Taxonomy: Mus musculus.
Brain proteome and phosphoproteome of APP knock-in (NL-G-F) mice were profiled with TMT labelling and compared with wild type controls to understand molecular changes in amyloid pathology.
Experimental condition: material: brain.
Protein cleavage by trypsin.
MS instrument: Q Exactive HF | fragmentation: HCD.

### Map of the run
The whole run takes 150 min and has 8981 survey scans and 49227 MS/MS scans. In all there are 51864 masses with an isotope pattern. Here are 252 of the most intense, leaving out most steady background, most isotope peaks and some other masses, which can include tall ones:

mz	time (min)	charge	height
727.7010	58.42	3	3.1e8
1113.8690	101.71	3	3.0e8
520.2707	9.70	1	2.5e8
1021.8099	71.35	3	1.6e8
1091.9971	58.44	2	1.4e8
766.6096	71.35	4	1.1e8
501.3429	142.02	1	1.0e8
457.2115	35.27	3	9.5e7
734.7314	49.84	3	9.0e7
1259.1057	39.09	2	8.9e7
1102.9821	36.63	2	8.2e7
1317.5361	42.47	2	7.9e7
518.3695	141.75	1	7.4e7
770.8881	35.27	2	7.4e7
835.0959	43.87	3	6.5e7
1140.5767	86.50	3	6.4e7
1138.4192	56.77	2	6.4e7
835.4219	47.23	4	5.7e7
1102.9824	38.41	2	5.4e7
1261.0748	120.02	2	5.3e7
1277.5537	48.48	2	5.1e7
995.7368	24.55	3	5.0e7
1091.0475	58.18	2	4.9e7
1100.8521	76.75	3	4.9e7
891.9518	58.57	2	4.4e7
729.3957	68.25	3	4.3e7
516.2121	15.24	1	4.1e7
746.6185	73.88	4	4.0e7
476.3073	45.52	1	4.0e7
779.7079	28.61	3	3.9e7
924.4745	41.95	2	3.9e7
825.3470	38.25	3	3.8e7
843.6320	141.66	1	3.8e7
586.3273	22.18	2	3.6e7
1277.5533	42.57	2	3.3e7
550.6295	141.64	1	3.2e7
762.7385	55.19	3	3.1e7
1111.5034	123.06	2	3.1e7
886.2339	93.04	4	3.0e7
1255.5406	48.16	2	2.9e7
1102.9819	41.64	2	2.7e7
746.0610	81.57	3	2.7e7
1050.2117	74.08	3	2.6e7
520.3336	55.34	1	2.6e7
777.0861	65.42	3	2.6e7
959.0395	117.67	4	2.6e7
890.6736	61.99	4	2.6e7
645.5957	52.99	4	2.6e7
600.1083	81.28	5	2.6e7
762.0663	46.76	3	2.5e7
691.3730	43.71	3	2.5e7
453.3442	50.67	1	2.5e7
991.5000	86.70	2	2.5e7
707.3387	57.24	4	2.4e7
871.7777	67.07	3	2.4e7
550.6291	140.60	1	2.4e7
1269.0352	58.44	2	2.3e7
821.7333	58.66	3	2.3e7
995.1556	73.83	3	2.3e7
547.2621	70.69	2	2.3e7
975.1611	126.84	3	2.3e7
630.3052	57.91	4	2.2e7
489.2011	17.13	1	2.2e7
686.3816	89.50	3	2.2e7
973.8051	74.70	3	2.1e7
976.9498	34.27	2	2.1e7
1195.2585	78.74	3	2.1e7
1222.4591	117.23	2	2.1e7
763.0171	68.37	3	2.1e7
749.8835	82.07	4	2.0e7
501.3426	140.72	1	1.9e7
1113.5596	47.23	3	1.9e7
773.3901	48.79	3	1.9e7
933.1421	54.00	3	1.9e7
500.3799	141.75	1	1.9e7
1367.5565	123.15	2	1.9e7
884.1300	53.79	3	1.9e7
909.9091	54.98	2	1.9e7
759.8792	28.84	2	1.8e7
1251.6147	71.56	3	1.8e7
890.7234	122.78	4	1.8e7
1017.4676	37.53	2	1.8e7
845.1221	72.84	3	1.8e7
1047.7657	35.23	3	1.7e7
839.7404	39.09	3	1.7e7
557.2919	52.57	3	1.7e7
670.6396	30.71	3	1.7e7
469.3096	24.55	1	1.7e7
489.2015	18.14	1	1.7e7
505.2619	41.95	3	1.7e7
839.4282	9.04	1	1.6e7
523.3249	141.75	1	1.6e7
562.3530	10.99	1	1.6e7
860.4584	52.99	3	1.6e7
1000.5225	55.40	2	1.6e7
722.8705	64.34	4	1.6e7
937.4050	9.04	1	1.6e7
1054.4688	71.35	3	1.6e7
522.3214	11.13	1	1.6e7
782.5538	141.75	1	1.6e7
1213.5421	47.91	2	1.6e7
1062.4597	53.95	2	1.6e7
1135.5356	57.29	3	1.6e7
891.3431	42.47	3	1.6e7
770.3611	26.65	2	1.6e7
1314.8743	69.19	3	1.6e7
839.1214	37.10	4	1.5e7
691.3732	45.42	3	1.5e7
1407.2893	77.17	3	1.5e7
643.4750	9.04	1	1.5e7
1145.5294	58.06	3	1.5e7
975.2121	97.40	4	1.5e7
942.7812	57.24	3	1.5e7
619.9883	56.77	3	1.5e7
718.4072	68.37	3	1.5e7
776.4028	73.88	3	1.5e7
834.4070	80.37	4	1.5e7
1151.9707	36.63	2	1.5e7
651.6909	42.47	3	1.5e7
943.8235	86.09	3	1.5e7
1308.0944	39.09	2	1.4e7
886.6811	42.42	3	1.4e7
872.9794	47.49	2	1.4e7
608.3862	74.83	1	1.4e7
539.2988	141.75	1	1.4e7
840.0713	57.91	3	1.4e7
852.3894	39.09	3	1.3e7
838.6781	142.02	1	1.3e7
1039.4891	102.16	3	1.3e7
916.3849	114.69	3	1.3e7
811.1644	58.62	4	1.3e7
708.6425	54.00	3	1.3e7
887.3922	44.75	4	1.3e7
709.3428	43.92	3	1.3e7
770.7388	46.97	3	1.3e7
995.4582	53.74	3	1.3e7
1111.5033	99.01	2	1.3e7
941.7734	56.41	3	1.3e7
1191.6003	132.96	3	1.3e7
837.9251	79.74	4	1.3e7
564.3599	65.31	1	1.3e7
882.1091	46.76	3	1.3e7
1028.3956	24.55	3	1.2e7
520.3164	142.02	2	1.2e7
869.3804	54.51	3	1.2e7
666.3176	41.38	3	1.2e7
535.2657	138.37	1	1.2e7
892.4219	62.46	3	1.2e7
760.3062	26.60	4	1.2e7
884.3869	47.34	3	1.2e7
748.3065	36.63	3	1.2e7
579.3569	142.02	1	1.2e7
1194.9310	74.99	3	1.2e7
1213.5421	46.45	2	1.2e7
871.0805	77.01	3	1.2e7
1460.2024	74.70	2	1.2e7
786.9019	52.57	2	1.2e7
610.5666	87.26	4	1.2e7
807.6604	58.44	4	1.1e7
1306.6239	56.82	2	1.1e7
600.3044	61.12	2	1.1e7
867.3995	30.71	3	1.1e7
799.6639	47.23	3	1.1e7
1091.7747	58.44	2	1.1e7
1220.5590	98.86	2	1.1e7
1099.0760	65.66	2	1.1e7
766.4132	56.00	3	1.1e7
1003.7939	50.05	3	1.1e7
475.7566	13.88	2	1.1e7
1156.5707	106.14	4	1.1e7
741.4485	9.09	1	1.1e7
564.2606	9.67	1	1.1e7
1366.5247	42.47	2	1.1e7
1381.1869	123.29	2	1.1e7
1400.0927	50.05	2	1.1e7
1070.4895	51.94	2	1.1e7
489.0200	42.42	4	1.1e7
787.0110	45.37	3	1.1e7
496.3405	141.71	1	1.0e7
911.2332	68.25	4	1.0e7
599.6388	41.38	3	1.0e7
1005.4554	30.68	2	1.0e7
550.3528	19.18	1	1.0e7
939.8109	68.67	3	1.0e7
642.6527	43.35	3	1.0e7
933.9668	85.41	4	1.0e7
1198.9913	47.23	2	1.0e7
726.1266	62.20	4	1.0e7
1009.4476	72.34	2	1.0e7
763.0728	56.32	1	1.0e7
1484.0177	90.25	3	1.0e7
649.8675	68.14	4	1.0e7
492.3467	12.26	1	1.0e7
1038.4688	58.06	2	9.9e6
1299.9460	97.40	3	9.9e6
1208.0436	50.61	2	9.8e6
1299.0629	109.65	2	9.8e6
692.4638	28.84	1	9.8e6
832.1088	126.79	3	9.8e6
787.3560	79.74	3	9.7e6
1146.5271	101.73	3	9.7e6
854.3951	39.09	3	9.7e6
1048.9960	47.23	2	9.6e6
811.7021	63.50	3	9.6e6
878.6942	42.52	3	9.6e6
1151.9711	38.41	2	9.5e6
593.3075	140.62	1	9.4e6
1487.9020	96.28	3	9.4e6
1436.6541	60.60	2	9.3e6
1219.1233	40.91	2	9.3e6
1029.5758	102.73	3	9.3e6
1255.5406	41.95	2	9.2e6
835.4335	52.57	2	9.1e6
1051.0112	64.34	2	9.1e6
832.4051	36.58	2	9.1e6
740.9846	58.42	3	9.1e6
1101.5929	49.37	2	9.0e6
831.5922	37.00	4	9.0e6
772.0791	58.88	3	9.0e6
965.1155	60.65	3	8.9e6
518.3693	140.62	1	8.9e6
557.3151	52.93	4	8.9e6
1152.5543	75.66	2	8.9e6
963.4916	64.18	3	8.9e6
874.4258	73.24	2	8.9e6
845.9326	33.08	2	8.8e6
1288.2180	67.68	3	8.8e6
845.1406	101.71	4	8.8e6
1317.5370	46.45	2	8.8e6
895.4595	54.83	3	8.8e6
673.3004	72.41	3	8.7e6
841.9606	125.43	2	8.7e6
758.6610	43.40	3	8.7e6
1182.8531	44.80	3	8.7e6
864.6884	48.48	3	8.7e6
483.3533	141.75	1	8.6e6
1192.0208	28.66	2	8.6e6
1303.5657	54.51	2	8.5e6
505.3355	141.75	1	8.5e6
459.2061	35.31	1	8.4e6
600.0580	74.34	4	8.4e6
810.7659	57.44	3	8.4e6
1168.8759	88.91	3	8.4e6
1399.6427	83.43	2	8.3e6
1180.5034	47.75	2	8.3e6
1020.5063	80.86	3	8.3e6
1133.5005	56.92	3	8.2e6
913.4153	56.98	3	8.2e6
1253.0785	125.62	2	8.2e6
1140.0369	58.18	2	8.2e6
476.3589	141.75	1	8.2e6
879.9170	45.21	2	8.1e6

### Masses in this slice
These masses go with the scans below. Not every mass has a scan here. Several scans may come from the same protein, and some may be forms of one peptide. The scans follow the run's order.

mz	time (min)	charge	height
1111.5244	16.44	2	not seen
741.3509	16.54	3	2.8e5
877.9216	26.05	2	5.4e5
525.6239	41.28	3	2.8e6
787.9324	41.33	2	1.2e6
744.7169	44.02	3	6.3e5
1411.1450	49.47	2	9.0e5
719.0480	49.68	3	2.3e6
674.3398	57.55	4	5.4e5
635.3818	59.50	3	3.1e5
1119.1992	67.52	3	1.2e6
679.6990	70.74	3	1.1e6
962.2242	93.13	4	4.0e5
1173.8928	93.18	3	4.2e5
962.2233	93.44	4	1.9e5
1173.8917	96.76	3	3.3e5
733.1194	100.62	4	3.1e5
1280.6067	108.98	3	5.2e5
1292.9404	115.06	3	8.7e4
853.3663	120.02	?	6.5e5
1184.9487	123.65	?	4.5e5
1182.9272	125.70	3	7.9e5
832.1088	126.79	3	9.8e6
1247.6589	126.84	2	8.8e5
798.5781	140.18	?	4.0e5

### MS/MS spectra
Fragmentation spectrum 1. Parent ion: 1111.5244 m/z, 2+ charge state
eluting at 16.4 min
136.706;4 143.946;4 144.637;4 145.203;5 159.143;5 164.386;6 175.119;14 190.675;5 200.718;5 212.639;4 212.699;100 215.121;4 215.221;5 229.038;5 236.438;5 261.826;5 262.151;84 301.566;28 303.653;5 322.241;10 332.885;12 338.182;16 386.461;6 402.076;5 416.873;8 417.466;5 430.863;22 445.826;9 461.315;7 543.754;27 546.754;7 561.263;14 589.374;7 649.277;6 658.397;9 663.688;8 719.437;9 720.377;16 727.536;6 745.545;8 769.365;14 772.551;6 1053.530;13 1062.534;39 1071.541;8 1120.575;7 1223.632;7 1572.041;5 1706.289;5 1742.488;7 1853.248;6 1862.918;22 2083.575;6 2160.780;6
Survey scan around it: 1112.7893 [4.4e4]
Peptide call: (tmtpro)-RQSSGSTTNVAST(ph)PSDSR - 0.50; (tmtpro)-RQSSGSTTNVAS(ph)TPSDSR - 0.20; (tmtpro)-RQS(ph)SGSTTNVASTPSDSR - 0.10
The fragments leave the site open.
Protein: a variant or close relative of CLIP-associating protein 1 (Clasp1, Q80TV8), if the peptide is right
Ion assignments, assuming the first: y2 = 262.15; precursor-H3PO4^2 = 1062.53; b16-H3PO4 = 1862.92; y1 = 175.12; y5 = 561.26; b3-H2O = 658.40; b2 = 589.37; b1 = 461.32; b9 = 1223.63; y12-H2O^2 = 649.28

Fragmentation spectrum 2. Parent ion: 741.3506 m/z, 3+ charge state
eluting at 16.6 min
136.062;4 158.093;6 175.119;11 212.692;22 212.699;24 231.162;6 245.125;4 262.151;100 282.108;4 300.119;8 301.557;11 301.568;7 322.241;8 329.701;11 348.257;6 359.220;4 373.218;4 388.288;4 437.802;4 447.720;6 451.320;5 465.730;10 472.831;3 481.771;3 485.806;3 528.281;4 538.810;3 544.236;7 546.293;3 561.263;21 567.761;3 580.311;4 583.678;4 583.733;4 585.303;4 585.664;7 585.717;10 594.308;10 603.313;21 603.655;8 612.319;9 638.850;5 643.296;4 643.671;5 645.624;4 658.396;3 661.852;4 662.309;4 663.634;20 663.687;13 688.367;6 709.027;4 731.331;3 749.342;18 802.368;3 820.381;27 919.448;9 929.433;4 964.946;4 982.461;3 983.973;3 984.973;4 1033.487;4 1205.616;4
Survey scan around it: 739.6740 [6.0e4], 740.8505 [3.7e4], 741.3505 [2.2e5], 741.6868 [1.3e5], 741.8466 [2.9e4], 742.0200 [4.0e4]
Peptide call: (tmtpro)-RQS(ph)SGSTTNVASTPSDSR - 0.85; (tmtpro)-RQSS(ph)GSTTNVASTPSDSR - 0.05
The fragments leave the site open.
Protein: a variant or close relative of CLIP-associating protein 1 (Clasp1, Q80TV8)
Ion assignments, assuming the first: y2 = 262.15; y8 = 820.38; y5 = 561.26; b9-H3PO4^2 = 603.31; y7 = 749.34; y1 = 175.12; b3-H3PO4^2 = 329.70; y9 = 919.45; PSD internal = 300.12; y5-NH3 = 544.24; y1-NH3 = 158.09; b11-H3PO4^2 = 688.37; b1^2 = 231.16; PSD-H2O internal = 282.11; y2-NH3 = 245.13; y6 = 662.31; y10 = 1033.49; b9-H2O^2 = 643.30; b4-H3PO4^2 = 373.22; b9-H3PO4 = 1205.62; b3-H3PO4 = 658.40; y8-H2O = 802.37; y7-H2O = 731.33; b8-H3PO4^2 = 546.29

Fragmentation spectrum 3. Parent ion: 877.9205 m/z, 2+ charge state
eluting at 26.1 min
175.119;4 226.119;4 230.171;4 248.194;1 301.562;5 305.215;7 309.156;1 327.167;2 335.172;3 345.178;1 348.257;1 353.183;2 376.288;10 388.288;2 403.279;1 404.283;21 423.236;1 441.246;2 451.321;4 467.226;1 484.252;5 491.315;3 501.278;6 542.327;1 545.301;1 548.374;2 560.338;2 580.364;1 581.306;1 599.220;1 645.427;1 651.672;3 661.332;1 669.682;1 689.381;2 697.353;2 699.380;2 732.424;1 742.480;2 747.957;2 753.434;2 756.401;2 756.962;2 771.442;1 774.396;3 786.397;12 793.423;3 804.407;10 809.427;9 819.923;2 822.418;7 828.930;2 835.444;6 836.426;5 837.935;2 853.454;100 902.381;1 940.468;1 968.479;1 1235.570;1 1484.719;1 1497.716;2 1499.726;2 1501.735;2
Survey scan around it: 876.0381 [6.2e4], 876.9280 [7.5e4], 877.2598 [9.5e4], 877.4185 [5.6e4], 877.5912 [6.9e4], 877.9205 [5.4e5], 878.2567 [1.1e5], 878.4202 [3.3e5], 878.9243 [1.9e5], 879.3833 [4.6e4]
Peptide call: (tmtpro)-VSS(ph)EDPGPTPQTR - 0.98
Protein: Sickle tail protein (Skt, A2AQ25)
Ion assignments: y8 = 853.45; b1 = 404.28; a1 = 376.29; b5-H3PO4 = 804.41; tag ion = 305.22; y4 = 501.28; y8-H2O = 835.44; y4-NH3 = 484.25; y8-NH3 = 836.43; PQ internal = 226.12; y1 = 175.12; b2 = 491.32; b3-H3PO4 = 560.34; precursor-H3PO4^2 = 828.93; y6 = 699.38; b4-H3PO4 = 689.38; PGPT internal = 353.18; y7 = 756.40; TPQ internal = 327.17; TPQ-H2O internal = 309.16; b5 = 902.38; y9 = 968.48

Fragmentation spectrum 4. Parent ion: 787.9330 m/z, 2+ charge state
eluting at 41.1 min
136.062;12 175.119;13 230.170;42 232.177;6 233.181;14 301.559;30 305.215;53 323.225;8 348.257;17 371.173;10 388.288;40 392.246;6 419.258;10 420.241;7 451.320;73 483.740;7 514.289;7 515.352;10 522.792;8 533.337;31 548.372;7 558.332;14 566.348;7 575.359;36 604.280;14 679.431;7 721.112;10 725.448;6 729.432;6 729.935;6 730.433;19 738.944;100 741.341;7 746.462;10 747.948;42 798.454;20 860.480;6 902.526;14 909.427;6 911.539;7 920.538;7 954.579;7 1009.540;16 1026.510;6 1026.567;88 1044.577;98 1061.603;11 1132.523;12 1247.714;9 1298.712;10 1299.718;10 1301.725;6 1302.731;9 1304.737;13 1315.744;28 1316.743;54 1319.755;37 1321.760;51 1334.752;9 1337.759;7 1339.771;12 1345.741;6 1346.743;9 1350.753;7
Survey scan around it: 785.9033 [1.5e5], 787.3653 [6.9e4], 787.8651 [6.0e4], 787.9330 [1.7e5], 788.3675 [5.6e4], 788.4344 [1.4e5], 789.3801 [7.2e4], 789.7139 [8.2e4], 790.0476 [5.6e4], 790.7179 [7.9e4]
Peptide call: (tmtpro)-NRPGS(ph)LDK(tmtpro) - 0.99
Protein: Sickle tail protein (Skt, A2AQ25)
Ion assignments: precursor-H3PO4^2 = 738.94; b7-H3PO4 = 1026.57; y1 = 451.32; tag ion = 305.22; b2 = 575.36; b5-H3PO4 = 798.45; y6-H3PO4 = 902.53; b2-NH3 = 558.33; b1 = 419.26; b6-H3PO4 = 911.54; y2 = 566.35; y3 = 679.43; b4 = 729.43

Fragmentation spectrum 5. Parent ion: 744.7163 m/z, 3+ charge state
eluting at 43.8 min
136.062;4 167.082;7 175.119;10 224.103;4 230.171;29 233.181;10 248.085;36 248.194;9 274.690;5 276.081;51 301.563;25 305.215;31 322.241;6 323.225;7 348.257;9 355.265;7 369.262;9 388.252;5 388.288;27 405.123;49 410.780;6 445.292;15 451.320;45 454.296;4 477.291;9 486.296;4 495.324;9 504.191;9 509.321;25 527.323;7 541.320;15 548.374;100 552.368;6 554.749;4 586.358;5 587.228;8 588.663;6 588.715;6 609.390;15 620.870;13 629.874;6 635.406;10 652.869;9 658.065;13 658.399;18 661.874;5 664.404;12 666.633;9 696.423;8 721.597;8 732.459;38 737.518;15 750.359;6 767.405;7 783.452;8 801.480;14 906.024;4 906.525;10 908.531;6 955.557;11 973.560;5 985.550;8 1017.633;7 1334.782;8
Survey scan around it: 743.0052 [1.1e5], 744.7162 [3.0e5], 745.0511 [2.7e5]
Peptide call: (tmtpro)-K(tmtpro)M(ox)S(ph)QPGS(ph)PSPK(tmtpro) - 0.99
Protein: Chromodomain-helicase-DNA-binding protein 4 (Chd4, Q6PDQ2)
Ion assignments: y2 = 548.37; y1 = 451.32; y4 = 732.46; tag ion = 305.22; b4-H3PO4^2 = 541.32; b1 = 737.52; y5-H3PO4 = 801.48; y7-H3PO4 = 955.56; y3 = 635.41; b3-H3PO4^2 = 477.29; b1^2 = 369.26; y2^2 = 274.69

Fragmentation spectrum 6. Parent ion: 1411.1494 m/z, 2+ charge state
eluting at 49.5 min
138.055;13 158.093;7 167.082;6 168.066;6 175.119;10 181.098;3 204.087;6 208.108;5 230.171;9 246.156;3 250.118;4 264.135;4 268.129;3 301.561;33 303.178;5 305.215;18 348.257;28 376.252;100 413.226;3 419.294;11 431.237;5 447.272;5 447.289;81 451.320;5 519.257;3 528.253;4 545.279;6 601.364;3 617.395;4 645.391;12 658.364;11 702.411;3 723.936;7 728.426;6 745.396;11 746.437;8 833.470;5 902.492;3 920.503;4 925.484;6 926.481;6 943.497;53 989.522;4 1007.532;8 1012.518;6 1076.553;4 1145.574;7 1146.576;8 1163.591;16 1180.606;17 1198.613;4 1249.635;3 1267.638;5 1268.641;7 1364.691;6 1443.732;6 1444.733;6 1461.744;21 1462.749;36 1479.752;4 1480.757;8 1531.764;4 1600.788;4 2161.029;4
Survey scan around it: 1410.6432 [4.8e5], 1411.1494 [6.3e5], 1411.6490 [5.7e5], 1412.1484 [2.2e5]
Peptide call: (tmtpro)-AAPTTSSSSS(ph)PPSPAS(ph)PTSLNQGAR at M+1 - 0.75; (tmtpro)-AAPTTSSSS(ph)SPPSPAS(ph)PTSLNQGAR at M+1 - 0.20
The fragments leave the site open.
Protein: Sickle tail protein (Skt, A2AQ25)
Ion assignments, assuming the first: b1 = 376.25; b2 = 447.29; y9 = 943.50; y15-H3PO4 M+1 = 1462.75; a1 = 348.26; y15-H3PO4 = 1461.74; tag ion = 305.22; y12-H3PO4 = 1180.61; b10-H3PO4 = 1163.59; b4 = 645.39; a2 = 419.29; y6 = 658.36; y7 = 745.40; y1 = 175.12; b5 = 746.44; b8 = 1007.53; y1-NH3 = 158.09; y13-H3PO4 M+1 = 1268.64; y9-H2O M+1 = 926.48; b13-H3PO4 = 1444.73; y14-H3PO4 = 1364.69; y9-H2O = 925.48; y10-H3PO4 = 1012.52; y5 = 545.28; b5-H2O = 728.43; y4 = 431.24; b6 = 833.47; y13-H3PO4 = 1267.64; y3 = 303.18; b8-H2O = 989.52; a4 = 617.40; b9-H2O = 1076.55; b7 = 920.50; y5-NH3 = 528.25; y4-H2O = 413.23; b7-H2O = 902.49; y2 = 246.16

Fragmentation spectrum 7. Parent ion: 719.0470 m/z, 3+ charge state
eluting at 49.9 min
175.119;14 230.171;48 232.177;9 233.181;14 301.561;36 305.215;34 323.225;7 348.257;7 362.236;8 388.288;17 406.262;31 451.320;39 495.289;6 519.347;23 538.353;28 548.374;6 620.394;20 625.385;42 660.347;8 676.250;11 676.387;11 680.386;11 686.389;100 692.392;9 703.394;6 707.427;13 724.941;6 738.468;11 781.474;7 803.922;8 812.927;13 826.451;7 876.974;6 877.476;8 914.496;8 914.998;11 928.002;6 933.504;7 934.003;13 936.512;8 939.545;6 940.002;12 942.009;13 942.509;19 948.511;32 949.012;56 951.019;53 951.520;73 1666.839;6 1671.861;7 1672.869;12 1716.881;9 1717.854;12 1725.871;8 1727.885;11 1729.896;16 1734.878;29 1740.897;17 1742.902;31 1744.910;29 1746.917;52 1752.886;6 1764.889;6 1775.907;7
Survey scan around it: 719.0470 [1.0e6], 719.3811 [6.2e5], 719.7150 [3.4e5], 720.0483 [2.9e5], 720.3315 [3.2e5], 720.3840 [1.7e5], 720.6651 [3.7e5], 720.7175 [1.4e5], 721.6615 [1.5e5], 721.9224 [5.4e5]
Peptide call: (tmtpro)-TLTSGS(ph)RESNISSK(tmtpro) - 0.90; (tmtpro)-TLTS(ph)GSRESNISSK(tmtpro) - 0.05
The fragments leave the site open.
Protein: BTB/POZ domain-containing protein KCTD16 (Kctd16, Q5DTY9)
Ion assignments, assuming the first: precursor-H3PO4^3 = 686.39; y3 = 625.39; y1 = 451.32; tag ion = 305.22; b1 = 406.26; y2 = 538.35; b2 = 519.35; b3 = 620.39; b4 = 707.43; y4 = 738.47; b10-H3PO4^2 = 660.35; b13-H3PO4^2 = 803.92; y13-H3PO4^2 = 826.45; y6 = 939.55; b7-H3PO4^2 = 495.29

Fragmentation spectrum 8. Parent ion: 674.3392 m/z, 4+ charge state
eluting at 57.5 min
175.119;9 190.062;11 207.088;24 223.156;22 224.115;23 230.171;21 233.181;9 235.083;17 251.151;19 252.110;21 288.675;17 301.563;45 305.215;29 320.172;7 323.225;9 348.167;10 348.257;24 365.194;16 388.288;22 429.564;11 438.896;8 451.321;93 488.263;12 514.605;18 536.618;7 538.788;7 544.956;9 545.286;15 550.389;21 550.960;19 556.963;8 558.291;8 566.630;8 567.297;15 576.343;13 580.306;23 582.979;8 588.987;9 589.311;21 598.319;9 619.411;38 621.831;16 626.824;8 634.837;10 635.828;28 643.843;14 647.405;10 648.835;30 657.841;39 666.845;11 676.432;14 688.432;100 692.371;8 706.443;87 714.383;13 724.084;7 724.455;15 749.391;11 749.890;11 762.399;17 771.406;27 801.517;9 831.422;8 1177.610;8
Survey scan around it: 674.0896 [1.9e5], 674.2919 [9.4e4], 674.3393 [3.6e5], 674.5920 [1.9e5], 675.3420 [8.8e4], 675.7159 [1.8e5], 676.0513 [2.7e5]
Peptide call: (tmtpro)-RDQTTS(ph)TTHINHISS(ph)VK(tmtpro) at M+1 - 0.30; (tmtpro)-RDQTT(ph)STTHINHISS(ph)VK(tmtpro) at M+1 - 0.15; (tmtpro)-RDQT(ph)TSTTHINHISS(ph)VK(tmtpro) at M+1 - 0.10; (tmtpro)-RDQTTS(ph)TTHINHIS(ph)SVK(tmtpro) at M+1 - 0.05
The fragments leave the site open.
Protein: Protein FAM171B (Fam171b, Q14CH0), if the peptide is right
Ion assignments, assuming the first: y1 = 451.32; y4-H3PO4 = 706.44; b9-H3PO4^2 = 657.84; y3-H3PO4 = 619.41; tag ion = 305.22; b11-H3PO4^2 = 771.41; y2 = 550.39; b8-H3PO4^2 = 589.31; b2^2 = 288.68; HIN internal = 365.19; b2 = 576.34; b10-H3PO4^2 = 714.38; b6-H3PO4^2 = 488.26; b8-H3PO4 = 1177.61; b7-H3PO4^2 = 538.79

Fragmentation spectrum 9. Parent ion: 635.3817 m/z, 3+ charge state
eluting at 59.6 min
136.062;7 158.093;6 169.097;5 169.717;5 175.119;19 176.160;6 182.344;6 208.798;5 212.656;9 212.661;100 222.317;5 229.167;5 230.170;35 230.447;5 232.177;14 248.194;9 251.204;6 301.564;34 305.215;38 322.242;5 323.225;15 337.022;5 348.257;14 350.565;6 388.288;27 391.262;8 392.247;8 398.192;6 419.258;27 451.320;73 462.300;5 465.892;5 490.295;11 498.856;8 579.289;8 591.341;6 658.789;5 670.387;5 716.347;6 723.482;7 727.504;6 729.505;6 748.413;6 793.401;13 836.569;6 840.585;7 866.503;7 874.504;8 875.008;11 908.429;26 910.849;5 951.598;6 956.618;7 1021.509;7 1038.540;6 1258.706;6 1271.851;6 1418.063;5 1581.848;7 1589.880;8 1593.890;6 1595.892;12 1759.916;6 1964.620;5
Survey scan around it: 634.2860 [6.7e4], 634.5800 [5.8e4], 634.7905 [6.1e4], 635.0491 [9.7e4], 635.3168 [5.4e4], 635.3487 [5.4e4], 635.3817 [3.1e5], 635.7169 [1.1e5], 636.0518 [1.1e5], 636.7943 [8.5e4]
Peptide call: (tmtpro)-NATSDDIK(tmtpro)K(tmtpro) - 0.95
Protein: DnaJ homolog subfamily C member 5 (Dnajc5, P60904)
Ion assignments: y1 = 451.32; tag ion = 305.22; b1 = 419.26; b6 = 908.43; b5 = 793.40; b2 = 490.30; a1 = 391.26; y3^2 = 498.86; b7 = 1021.51; b3 = 591.34; a2 = 462.30

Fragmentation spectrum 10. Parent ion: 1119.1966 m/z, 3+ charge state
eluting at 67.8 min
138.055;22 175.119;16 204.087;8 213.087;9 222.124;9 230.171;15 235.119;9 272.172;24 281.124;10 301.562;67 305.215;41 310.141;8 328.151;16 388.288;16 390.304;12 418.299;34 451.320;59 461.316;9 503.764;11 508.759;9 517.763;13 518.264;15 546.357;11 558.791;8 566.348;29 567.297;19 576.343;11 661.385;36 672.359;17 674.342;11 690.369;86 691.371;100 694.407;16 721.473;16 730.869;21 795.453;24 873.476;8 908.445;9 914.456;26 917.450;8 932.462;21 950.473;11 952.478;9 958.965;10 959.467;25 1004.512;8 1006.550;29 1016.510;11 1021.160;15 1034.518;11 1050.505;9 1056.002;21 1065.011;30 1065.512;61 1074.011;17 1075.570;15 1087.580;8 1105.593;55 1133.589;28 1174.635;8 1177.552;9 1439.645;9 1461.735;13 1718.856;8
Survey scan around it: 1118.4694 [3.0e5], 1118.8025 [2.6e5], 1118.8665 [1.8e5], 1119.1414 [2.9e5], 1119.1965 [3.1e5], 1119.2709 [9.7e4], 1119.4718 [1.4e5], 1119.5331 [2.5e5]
Peptide call: (tmtpro)-RDDGQASVPTEISGTS(ph)PVS(ph)PNTQDK(tmtpro) at M+1 - 0.70; (tmtpro)-RDDGQASVPTEIS(ph)GTSPVS(ph)PNTQDK(tmtpro) at M+1 - 0.15; (tmtpro)-RDDGQASVPTEISGT(ph)SPVS(ph)PNTQDK(tmtpro) at M+1 - 0.15
The fragments leave the site open.
Protein: Bridge-like lipid transfer protein family member 1 (Bltp1, A2AAE1)
Ion assignments, assuming the first: b3 = 691.37; y1 = 451.32; a8 = 1105.59; tag ion = 305.22; y2 = 566.35; y6 = 1006.55; b8 = 1133.59; y4 = 795.45; b11^2 = 730.87; b8^2 = 567.30; PTE internal = 328.15; y3 = 694.41; y7-H3PO4 = 1075.57; b7^2 M+1 = 518.26; b7^2 = 517.76; b7-H2O = 1016.51; b2 = 576.34; b7 = 1034.52; b3-NH3 = 674.34; b1 = 461.32; b7-H2O^2 = 508.76; PTE-H2O internal = 310.14; y8-H3PO4 = 1174.64

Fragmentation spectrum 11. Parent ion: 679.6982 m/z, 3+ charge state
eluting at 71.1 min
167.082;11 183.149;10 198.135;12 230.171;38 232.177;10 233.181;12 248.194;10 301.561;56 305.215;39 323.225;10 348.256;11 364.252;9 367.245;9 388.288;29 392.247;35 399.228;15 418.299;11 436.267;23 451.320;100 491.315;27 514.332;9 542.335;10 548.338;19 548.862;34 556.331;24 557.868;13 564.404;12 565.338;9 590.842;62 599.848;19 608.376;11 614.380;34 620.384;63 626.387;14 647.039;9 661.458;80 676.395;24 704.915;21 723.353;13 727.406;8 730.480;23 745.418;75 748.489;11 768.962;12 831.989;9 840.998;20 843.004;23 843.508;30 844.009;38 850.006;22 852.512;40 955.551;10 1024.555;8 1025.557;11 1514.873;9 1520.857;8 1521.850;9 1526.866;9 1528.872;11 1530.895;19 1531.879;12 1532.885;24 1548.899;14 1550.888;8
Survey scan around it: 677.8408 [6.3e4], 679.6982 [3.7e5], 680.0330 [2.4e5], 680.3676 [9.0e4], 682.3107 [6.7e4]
Peptide call: (tmtpro)-SVGQS(ph)PLRS(ph)PLK(tmtpro) - 0.99
Protein: Bridge-like lipid transfer protein family member 1 (Bltp1, A2AAE1)
Ion assignments: y1 = 451.32; y3 = 661.46; b5-H3PO4 = 745.42; tag ion = 305.22; b1 = 392.25; y7-H3PO4^2 = 548.86; b2 = 491.32; b8-H3PO4^2 = 556.33; b4 = 676.40; y4-H3PO4 = 730.48; b3 = 548.34; y2 = 564.40; b7-H3PO4 = 955.55; a1 = 364.25; precursor-H3PO4^3 = 647.04; PLR internal = 367.25

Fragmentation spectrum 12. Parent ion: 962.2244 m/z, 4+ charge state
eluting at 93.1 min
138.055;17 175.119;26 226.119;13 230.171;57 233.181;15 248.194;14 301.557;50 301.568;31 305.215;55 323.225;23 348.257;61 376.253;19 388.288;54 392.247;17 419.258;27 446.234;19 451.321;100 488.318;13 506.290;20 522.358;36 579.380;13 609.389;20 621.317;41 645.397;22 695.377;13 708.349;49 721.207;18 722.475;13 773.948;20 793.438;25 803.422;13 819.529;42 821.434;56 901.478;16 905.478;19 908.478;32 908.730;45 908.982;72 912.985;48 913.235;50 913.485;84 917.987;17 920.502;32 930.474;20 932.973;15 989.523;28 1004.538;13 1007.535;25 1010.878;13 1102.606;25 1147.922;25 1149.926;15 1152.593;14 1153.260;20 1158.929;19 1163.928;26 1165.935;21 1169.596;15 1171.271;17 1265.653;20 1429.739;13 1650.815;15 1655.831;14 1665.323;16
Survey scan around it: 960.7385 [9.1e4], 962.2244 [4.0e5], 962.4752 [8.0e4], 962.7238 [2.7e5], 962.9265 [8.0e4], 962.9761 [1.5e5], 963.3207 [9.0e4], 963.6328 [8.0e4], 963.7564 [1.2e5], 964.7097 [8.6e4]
Peptide call: (tmtpro)-NSDSIVSLPQSDRSS(ph)SSS(ph)QESLNRPLSAK(tmtpro) at M+1 - 0.20; (tmtpro)-NSDSIVSLPQSDRS(ph)SSSS(ph)QESLNRPLSAK(tmtpro) at M+1 - 0.15; (tmtpro)-NSDSIVSLPQS(ph)DRSSSSS(ph)QESLNRPLSAK(tmtpro) at M+1 - 0.10; (tmtpro)-NSDSIVSLPQSDRSS(ph)S(ph)SSQESLNRPLSAK(tmtpro) at M+1 - 0.05
The fragments leave the site open.
Protein: CLIP-associating protein 1 (Clasp1, Q80TV8), if the peptide is right
Ion assignments, assuming the first: y1 = 451.32; b5 = 821.43; tag ion = 305.22; b4 = 708.35; y5 = 819.53; b3 = 621.32; y2 = 522.36; b6 = 920.50; b7-H2O = 989.52; b1 = 419.26; b7 = 1007.54; a5 = 793.44; b8-H2O = 1102.61; y9^2 = 645.40; y11^2 = 773.95; b2 = 506.29; y3 = 609.39; b15-H3PO4^2 = 930.47; y4 = 722.48; y6^2 = 488.32; b5-H2O = 803.42

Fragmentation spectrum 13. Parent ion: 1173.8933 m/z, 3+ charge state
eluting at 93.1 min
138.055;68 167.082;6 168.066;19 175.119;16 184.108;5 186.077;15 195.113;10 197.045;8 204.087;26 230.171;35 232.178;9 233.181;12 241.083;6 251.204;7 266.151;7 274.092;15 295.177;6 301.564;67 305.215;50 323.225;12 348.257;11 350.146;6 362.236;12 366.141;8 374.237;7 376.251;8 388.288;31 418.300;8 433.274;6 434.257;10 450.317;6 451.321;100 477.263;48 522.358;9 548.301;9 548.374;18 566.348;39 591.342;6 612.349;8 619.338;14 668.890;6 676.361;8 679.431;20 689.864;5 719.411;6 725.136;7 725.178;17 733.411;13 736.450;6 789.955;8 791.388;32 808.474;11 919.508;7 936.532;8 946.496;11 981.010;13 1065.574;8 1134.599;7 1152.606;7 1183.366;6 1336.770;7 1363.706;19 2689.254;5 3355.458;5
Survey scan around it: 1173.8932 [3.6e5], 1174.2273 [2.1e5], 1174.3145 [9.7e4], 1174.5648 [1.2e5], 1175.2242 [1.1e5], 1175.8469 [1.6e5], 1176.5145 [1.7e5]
Peptide call: (tmtpro)-GDAAGDK(tmtpro)LELS(ph)EDS(ph)PNSEQELDK(tmtpro) - 0.99
Protein: Sickle tail protein (Skt, A2AQ25)
Ion assignments: y1 = 451.32; tag ion = 305.22; b2 = 477.26; y2 = 566.35; b6 = 791.39; y3 = 679.43; y9 = 1363.71; b4 = 619.34; b9^2 = 733.41; b1 = 362.24; y4 = 808.47; b13-H3PO4^2 = 946.50; b3 = 548.30; b5 = 676.36; b10^2 = 789.96; y6 = 1065.57; y5 = 936.53; b7^2 = 612.35; y5-NH3 = 919.51; y7-H2O = 1134.60; b8 = 1336.77; y7 = 1152.61; b8^2 = 668.89; a4 = 591.34

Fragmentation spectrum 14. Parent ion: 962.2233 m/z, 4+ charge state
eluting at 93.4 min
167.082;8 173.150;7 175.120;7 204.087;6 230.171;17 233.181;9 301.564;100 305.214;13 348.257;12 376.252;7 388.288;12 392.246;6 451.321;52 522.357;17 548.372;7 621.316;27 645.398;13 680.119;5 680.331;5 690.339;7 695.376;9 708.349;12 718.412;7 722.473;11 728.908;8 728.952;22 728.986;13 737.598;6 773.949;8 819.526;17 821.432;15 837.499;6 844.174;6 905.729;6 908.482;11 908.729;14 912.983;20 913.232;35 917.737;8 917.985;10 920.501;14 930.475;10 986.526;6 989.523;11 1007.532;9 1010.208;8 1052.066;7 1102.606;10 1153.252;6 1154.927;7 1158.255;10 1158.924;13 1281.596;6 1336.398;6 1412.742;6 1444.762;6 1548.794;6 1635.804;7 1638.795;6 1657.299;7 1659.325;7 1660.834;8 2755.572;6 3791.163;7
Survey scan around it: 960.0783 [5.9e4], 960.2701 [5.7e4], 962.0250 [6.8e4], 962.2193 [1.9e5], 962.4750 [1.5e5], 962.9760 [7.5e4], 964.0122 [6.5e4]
Peptide call: (tmtpro)-NSDSIVSLPQSDRSS(ph)SSS(ph)QESLNRPLSAK(tmtpro) at M+1 - 0.15; (tmtpro)-NSDSIVSLPQSDRS(ph)SSSS(ph)QESLNRPLSAK(tmtpro) at M+1 - 0.10; (tmtpro)-NSDSIVSLPQS(ph)DRSSSSS(ph)QESLNRPLSAK(tmtpro) at M+1 - 0.10; (tmtpro)-NSDSIVSLPQSDRSS(ph)S(ph)SSQESLNRPLSAK(tmtpro) at M+1 - 0.10
The fragments leave the site open.
Protein: CLIP-associating protein 1 (Clasp1, Q80TV8), if the peptide is right
Ion assignments, assuming the first: y1 = 451.32; b3 = 621.32; y5 = 819.53; y2 = 522.36; b5 = 821.43; b6 = 920.50; tag ion = 305.21; y9^2 = 645.40; b4 = 708.35; b7-H2O = 989.52; y4 = 722.47; b15-H3PO4^2 = 930.48; b8-H2O = 1102.61; b7 = 1007.53; y11^2 = 773.95; b4-H2O = 690.34

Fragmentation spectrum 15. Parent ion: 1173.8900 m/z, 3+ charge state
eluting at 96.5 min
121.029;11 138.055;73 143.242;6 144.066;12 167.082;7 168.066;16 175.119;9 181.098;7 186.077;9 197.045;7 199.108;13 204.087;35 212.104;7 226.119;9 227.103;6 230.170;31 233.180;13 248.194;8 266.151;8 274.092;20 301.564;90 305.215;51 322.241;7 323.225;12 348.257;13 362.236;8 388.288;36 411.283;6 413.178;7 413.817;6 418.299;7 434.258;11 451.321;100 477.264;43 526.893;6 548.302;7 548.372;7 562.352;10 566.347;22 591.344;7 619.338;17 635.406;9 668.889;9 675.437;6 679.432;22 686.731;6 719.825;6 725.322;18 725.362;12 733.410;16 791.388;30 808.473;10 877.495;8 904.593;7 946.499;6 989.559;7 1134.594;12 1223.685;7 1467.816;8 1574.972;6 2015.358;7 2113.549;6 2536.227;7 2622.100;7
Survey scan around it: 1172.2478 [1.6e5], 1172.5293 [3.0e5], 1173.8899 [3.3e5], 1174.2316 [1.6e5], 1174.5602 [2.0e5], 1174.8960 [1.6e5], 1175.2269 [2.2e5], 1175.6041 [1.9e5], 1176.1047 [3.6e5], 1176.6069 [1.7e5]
The same precursor as scan 13, but 3 min later. A modification may sit on another residue here, which would move the fragments between the two sites. Recurring here: scan 13's b4, b6, b8^2, b9^2, y1, y2, y3 and y4.
Peptide call: (tmtpro)-GDAAGDK(tmtpro)LELS(ph)EDSPNS(ph)EQELDK(tmtpro) - 0.65; (tmtpro)-GDAAGDK(tmtpro)LELSEDS(ph)PNS(ph)EQELDK(tmtpro) - 0.20; (tmtpro)-GDAAGDK(tmtpro)LELS(ph)EDS(ph)PNSEQELDK(tmtpro) - 0.15
The fragments leave the site open.
Protein: Sickle tail protein (Skt, A2AQ25)
Ion assignments, assuming the first: y1 = 451.32; tag ion = 305.22; b2 = 477.26; b6 = 791.39; y3 = 679.43; y2 = 566.35; b4 = 619.34; b9^2 = 733.41; y7-H3PO4 = 1134.59; y4 = 808.47; b8^2 = 668.89; b1 = 362.24; b7 = 1223.69; a4 = 591.34; b3 = 548.30; K(tmtpro)LE internal = 675.44; b13-H3PO4^2 = 946.50

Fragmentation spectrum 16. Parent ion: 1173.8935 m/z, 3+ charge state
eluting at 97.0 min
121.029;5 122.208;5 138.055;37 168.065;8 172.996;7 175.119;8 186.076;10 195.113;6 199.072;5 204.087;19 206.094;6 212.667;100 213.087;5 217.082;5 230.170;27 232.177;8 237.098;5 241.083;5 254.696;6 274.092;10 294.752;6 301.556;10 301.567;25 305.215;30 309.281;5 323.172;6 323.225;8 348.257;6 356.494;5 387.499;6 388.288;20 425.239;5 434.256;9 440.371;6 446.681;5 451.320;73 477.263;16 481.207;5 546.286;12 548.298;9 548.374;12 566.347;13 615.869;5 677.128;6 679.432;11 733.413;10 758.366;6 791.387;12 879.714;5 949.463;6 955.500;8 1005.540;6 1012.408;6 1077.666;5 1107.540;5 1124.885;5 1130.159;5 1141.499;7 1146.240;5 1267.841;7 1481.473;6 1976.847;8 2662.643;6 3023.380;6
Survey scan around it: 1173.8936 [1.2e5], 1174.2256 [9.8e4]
The same precursor as scan 13, but 4 min later. A modification may sit on another residue here, which would move the fragments between the two sites. Recurring here: that scan's b2, b3, b6, b9^2, y1, y2 and y3.
Peptide call: (tmtpro)-GDAAGDK(tmtpro)LELSEDS(ph)PNS(ph)EQELDK(tmtpro) - 0.75; (tmtpro)-GDAAGDK(tmtpro)LELS(ph)EDS(ph)PNSEQELDK(tmtpro) - 0.10
The fragments leave the site open.
Protein: Sickle tail protein (Skt, A2AQ25)
Ion assignments, assuming the first: y1 = 451.32; tag ion = 305.22; b2 = 477.26; y2 = 566.35; b6 = 791.39; y3 = 679.43; b9^2 = 733.41; b3 = 548.30; b13^2 = 955.50

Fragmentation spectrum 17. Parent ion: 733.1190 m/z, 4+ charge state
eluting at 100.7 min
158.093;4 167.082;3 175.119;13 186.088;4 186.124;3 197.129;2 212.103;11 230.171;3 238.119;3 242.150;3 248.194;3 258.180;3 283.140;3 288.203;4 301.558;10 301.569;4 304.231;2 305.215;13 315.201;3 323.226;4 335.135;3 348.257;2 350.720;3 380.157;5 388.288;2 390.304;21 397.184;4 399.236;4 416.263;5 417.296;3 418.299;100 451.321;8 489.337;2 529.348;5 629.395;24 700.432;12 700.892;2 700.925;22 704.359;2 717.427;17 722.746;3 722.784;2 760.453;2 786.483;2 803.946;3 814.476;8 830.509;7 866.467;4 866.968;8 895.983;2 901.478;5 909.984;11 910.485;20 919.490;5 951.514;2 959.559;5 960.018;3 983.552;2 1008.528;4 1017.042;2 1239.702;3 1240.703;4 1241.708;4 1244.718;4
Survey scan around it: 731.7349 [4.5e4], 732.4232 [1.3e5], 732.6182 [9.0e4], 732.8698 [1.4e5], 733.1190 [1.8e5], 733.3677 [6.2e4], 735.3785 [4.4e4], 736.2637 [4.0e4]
Peptide call: no peptide assigned

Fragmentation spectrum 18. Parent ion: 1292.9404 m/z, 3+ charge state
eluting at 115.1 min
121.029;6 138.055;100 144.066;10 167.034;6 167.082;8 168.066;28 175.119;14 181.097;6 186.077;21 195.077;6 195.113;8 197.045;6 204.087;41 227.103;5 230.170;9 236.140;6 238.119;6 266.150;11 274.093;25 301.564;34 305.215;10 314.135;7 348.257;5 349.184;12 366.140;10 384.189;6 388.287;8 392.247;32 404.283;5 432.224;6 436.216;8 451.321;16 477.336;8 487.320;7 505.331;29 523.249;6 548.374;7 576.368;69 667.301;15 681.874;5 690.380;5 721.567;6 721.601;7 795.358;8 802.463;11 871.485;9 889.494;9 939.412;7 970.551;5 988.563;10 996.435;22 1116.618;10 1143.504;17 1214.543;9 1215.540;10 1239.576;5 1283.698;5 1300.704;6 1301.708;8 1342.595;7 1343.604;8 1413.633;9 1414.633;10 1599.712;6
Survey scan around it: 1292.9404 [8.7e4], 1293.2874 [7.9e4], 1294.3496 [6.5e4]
Peptide call: (tmtpro)-SLAPESVQT(ph)TPPAPSAQ(deam)QTWAQAFGGSQGSSSSSR at M+1 - 0.30; (tmtpro)-SLAPESVQT(ph)TPPAPSAQQ(deam)TWAQAFGGSQGSSSSSR at M+1 - 0.25; (tmtpro)-SLAPESVQTT(ph)PPAPSAQQTWAQAFGGSQGSSSSSR at M+2 - 0.25; (tmtpro)-SLAPESVQT(ph)TPPAPSAQQTWAQAFGGSQGSSSSSR at M+2 - 0.10
Protein: MKIAA4127 protein (Bltp3a, Q570Z6)
Ion assignments, assuming the first: b3 = 576.37; b1 = 392.25; b2 = 505.33; y11 = 996.44; y12 = 1143.50; y7 = 667.30; y1 = 175.12; y3 = 349.18; b5 = 802.46; PPA internal = 266.15; tag ion = 305.22; y15 M+1 = 1414.63; b8 = 1116.62; y13 M+1 = 1215.54; b7 = 988.56; b6-H2O = 871.49; b6 = 889.49; y15 = 1413.63; y13 = 1214.54; a2 = 477.34; y8 = 795.36; PP internal = 195.11; b10-H3PO4 M+1 = 1301.71; y14 M+1 = 1343.60; y4 = 436.22; b2-H2O = 487.32; a3 = 548.37; PES internal = 314.14; y10 = 939.41; y14 = 1342.60; b10-H3PO4 = 1300.70; y16 = 1599.71; y5 = 523.25; PE internal = 227.10; b7-H2O = 970.55; y25^2 = 1239.58

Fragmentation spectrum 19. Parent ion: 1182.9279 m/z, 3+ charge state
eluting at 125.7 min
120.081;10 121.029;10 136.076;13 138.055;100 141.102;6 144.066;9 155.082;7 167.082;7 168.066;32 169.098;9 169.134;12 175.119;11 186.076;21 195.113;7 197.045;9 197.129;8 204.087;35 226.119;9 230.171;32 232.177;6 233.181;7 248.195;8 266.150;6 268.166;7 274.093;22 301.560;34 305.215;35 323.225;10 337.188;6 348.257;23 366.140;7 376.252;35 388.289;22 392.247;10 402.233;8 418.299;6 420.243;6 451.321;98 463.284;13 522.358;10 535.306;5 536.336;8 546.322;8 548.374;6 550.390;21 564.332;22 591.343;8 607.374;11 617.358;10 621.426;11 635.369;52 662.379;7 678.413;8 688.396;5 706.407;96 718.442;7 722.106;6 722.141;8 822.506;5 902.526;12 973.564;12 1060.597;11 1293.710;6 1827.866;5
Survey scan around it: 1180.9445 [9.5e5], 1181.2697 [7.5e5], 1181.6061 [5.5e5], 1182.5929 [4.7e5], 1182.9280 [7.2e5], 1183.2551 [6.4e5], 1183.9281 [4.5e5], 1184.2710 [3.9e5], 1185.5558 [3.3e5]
Peptide call: no reliable match

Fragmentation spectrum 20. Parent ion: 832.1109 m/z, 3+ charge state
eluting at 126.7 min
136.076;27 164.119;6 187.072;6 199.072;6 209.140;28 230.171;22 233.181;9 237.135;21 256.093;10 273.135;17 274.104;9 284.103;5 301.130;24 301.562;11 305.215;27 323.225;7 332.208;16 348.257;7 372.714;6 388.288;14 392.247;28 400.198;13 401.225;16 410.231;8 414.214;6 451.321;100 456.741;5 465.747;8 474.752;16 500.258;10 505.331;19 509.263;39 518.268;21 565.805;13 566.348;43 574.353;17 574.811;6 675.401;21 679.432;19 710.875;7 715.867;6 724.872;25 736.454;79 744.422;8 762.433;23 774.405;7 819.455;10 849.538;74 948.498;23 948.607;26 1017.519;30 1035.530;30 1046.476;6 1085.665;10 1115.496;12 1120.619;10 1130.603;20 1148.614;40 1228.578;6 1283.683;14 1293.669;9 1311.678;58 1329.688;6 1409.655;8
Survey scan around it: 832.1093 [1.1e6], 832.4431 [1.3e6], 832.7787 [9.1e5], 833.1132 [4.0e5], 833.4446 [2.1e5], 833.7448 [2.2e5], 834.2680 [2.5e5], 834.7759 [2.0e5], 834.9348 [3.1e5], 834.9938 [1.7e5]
Peptide call: (tmtpro)-SLS(ph)TSGESLYHVLGLDK(tmtpro) - 0.65; (tmtpro)-SLSTS(ph)GESLYHVLGLDK(tmtpro) - 0.15; (tmtpro)-SLST(ph)SGESLYHVLGLDK(tmtpro) - 0.15
The fragments leave the site open.
Protein: DnaJ homolog subfamily C member 5 (Dnajc5, P60904)
Ion assignments, assuming the first: y1 = 451.32; y4 = 736.45; y5 = 849.54; b10-H3PO4 = 1311.68; y2 = 566.35; b9-H3PO4 = 1148.61; b8-H3PO4 = 1035.53; HV-CO internal = 209.14; b1 = 392.25; Imm-Y = 136.08; tag ion = 305.22; y6 = 948.61; b11-H3PO4^2 = 724.87; YH internal = 301.13; b7-H3PO4 = 948.50; b5-H3PO4 = 762.43; HV internal = 237.14; b4-H3PO4 = 675.40; b2 = 505.33; y3 = 679.43; YH-CO internal = 273.14; b3-H3PO4 = 574.35; YHV internal = 400.20; b8-H2O = 1115.50; SGE-H2O internal = 256.09; y7 = 1085.67; b6-H3PO4 = 819.46; SGE internal = 274.10; b10 = 1409.66; b12-H3PO4^2 = 774.41; GE internal = 187.07; b9-H2O = 1228.58; LYH internal = 414.21; b7 = 1046.48

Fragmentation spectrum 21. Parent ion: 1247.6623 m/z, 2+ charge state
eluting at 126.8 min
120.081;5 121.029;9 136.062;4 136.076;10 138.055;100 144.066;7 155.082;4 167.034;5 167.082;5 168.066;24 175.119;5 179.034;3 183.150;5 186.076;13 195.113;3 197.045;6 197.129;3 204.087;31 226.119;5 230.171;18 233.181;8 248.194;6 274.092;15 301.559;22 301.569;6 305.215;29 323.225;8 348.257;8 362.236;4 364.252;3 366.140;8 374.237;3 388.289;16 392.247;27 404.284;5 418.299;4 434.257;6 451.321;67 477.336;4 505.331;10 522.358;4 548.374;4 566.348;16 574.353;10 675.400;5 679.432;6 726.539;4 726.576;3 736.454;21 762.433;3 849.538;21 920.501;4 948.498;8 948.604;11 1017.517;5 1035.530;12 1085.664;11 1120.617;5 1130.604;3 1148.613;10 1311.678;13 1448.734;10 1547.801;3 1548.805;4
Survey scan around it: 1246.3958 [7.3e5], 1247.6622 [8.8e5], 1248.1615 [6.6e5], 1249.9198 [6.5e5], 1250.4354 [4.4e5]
Peptide call: (tmtpro)-SLS(ph)TSGESLYHVLGLDK(tmtpro) - 0.70; (tmtpro)-SLST(ph)SGESLYHVLGLDK(tmtpro) - 0.15; (tmtpro)-SLSTS(ph)GESLYHVLGLDK(tmtpro) - 0.10
The fragments leave the site open.
Protein: DnaJ homolog subfamily C member 5 (Dnajc5, P60904)
Ion assignments, assuming the first: y1 = 451.32; tag ion = 305.22; b1 = 392.25; y5 = 849.54; y4 = 736.45; y2 = 566.35; b10-H3PO4 = 1311.68; b8-H3PO4 = 1035.53; y7 = 1085.66; y6 = 948.60; b2 = 505.33; b9-H3PO4 = 1148.61; b11-H3PO4 = 1448.73; Imm-Y = 136.08; b3-H3PO4 = 574.35; b7-H3PO4 = 948.50; y3 = 679.43; b4-H3PO4 = 675.40; a2 = 477.34; b12-H3PO4 M+1 = 1548.81; a1 = 364.25; b12-H3PO4 = 1547.80; b5-H3PO4 = 762.43

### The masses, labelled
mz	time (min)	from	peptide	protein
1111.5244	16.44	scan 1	(tmtpro)-RQSSGSTTNVAST(ph)PSDSR (uncertain)	a variant or close relative of Clasp1, if the peptide is right
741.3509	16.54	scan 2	(tmtpro)-RQS(ph)SGSTTNVASTPSDSR (site uncertain)	a variant or close relative of Clasp1
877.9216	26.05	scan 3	(tmtpro)-VSS(ph)EDPGPTPQTR	Skt
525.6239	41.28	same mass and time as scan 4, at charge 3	(tmtpro)-NRPGS(ph)LDK(tmtpro)	Skt
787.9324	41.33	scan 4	(tmtpro)-NRPGS(ph)LDK(tmtpro)	Skt
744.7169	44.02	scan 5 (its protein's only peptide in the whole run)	(tmtpro)-K(tmtpro)M(ox)S(ph)QPGS(ph)PSPK(tmtpro)	Chd4 (rests on one peptide)
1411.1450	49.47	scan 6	(tmtpro)-AAPTTSSSSS(ph)PPSPAS(ph)PTSLNQGAR at M+1 (site uncertain)	Skt
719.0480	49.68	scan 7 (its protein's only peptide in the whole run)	(tmtpro)-TLTSGS(ph)RESNISSK(tmtpro) (site uncertain)	Kctd16 (rests on one peptide)
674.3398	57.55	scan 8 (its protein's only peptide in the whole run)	(tmtpro)-RDQTTS(ph)TTHINHISS(ph)VK(tmtpro) at M+1 (only a guess)	Fam171b, if the peptide is right (rests on one peptide)
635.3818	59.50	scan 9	(tmtpro)-NATSDDIK(tmtpro)K(tmtpro)	Dnajc5
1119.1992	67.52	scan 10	(tmtpro)-RDDGQASVPTEISGTS(ph)PVS(ph)PNTQDK(tmtpro) at M+1 (site uncertain)	Bltp1
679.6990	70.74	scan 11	(tmtpro)-SVGQS(ph)PLRS(ph)PLK(tmtpro)	Bltp1
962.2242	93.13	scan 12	(tmtpro)-NSDSIVSLPQSDRSS(ph)SSS(ph)QESLNRPLSAK(tmtpro) at M+1 (only a guess)	Clasp1, if the peptide is right
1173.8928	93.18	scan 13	(tmtpro)-GDAAGDK(tmtpro)LELS(ph)EDS(ph)PNSEQELDK(tmtpro)	Skt
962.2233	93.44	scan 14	(tmtpro)-NSDSIVSLPQSDRSS(ph)SSS(ph)QESLNRPLSAK(tmtpro) at M+1 (only a guess)	Clasp1, if the peptide is right
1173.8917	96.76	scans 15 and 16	(tmtpro)-GDAAGDK(tmtpro)LELSEDS(ph)PNS(ph)EQELDK(tmtpro) (site uncertain)	Skt
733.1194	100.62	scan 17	not assigned	-
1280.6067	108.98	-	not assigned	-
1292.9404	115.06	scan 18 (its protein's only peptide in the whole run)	(tmtpro)-SLAPESVQT(ph)TPPAPSAQ(deam)QTWAQAFGGSQGSSSSSR at M+1 (modification uncertain)	Bltp3a (rests on one peptide)
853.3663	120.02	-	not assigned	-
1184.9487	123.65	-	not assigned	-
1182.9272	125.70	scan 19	not assigned	-
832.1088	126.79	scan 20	(tmtpro)-SLS(ph)TSGESLYHVLGLDK(tmtpro) (site uncertain)	Dnajc5
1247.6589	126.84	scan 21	(tmtpro)-SLS(ph)TSGESLYHVLGLDK(tmtpro) (site uncertain)	Dnajc5
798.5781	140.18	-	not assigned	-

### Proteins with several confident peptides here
- Scans 3, 4, 6, 13, 15 and 16: 4 peptides of Sickle tail protein (Skt, A2AQ25). These scans cover residues 1022-1044, 1085-1097, 1758-1765 and 1890-1914 of its 1946 residues.
- Scans 9, 20 and 21: 2 peptides of DnaJ homolog subfamily C member 5 (Dnajc5, P60904). These scans cover residues 8-33 of its 198 residues.
- Scans 10 and 11: 2 peptides of Bridge-like lipid transfer protein family member 1 (Bltp1, A2AAE1). These scans cover residues 1272-1308 of its 5005 residues.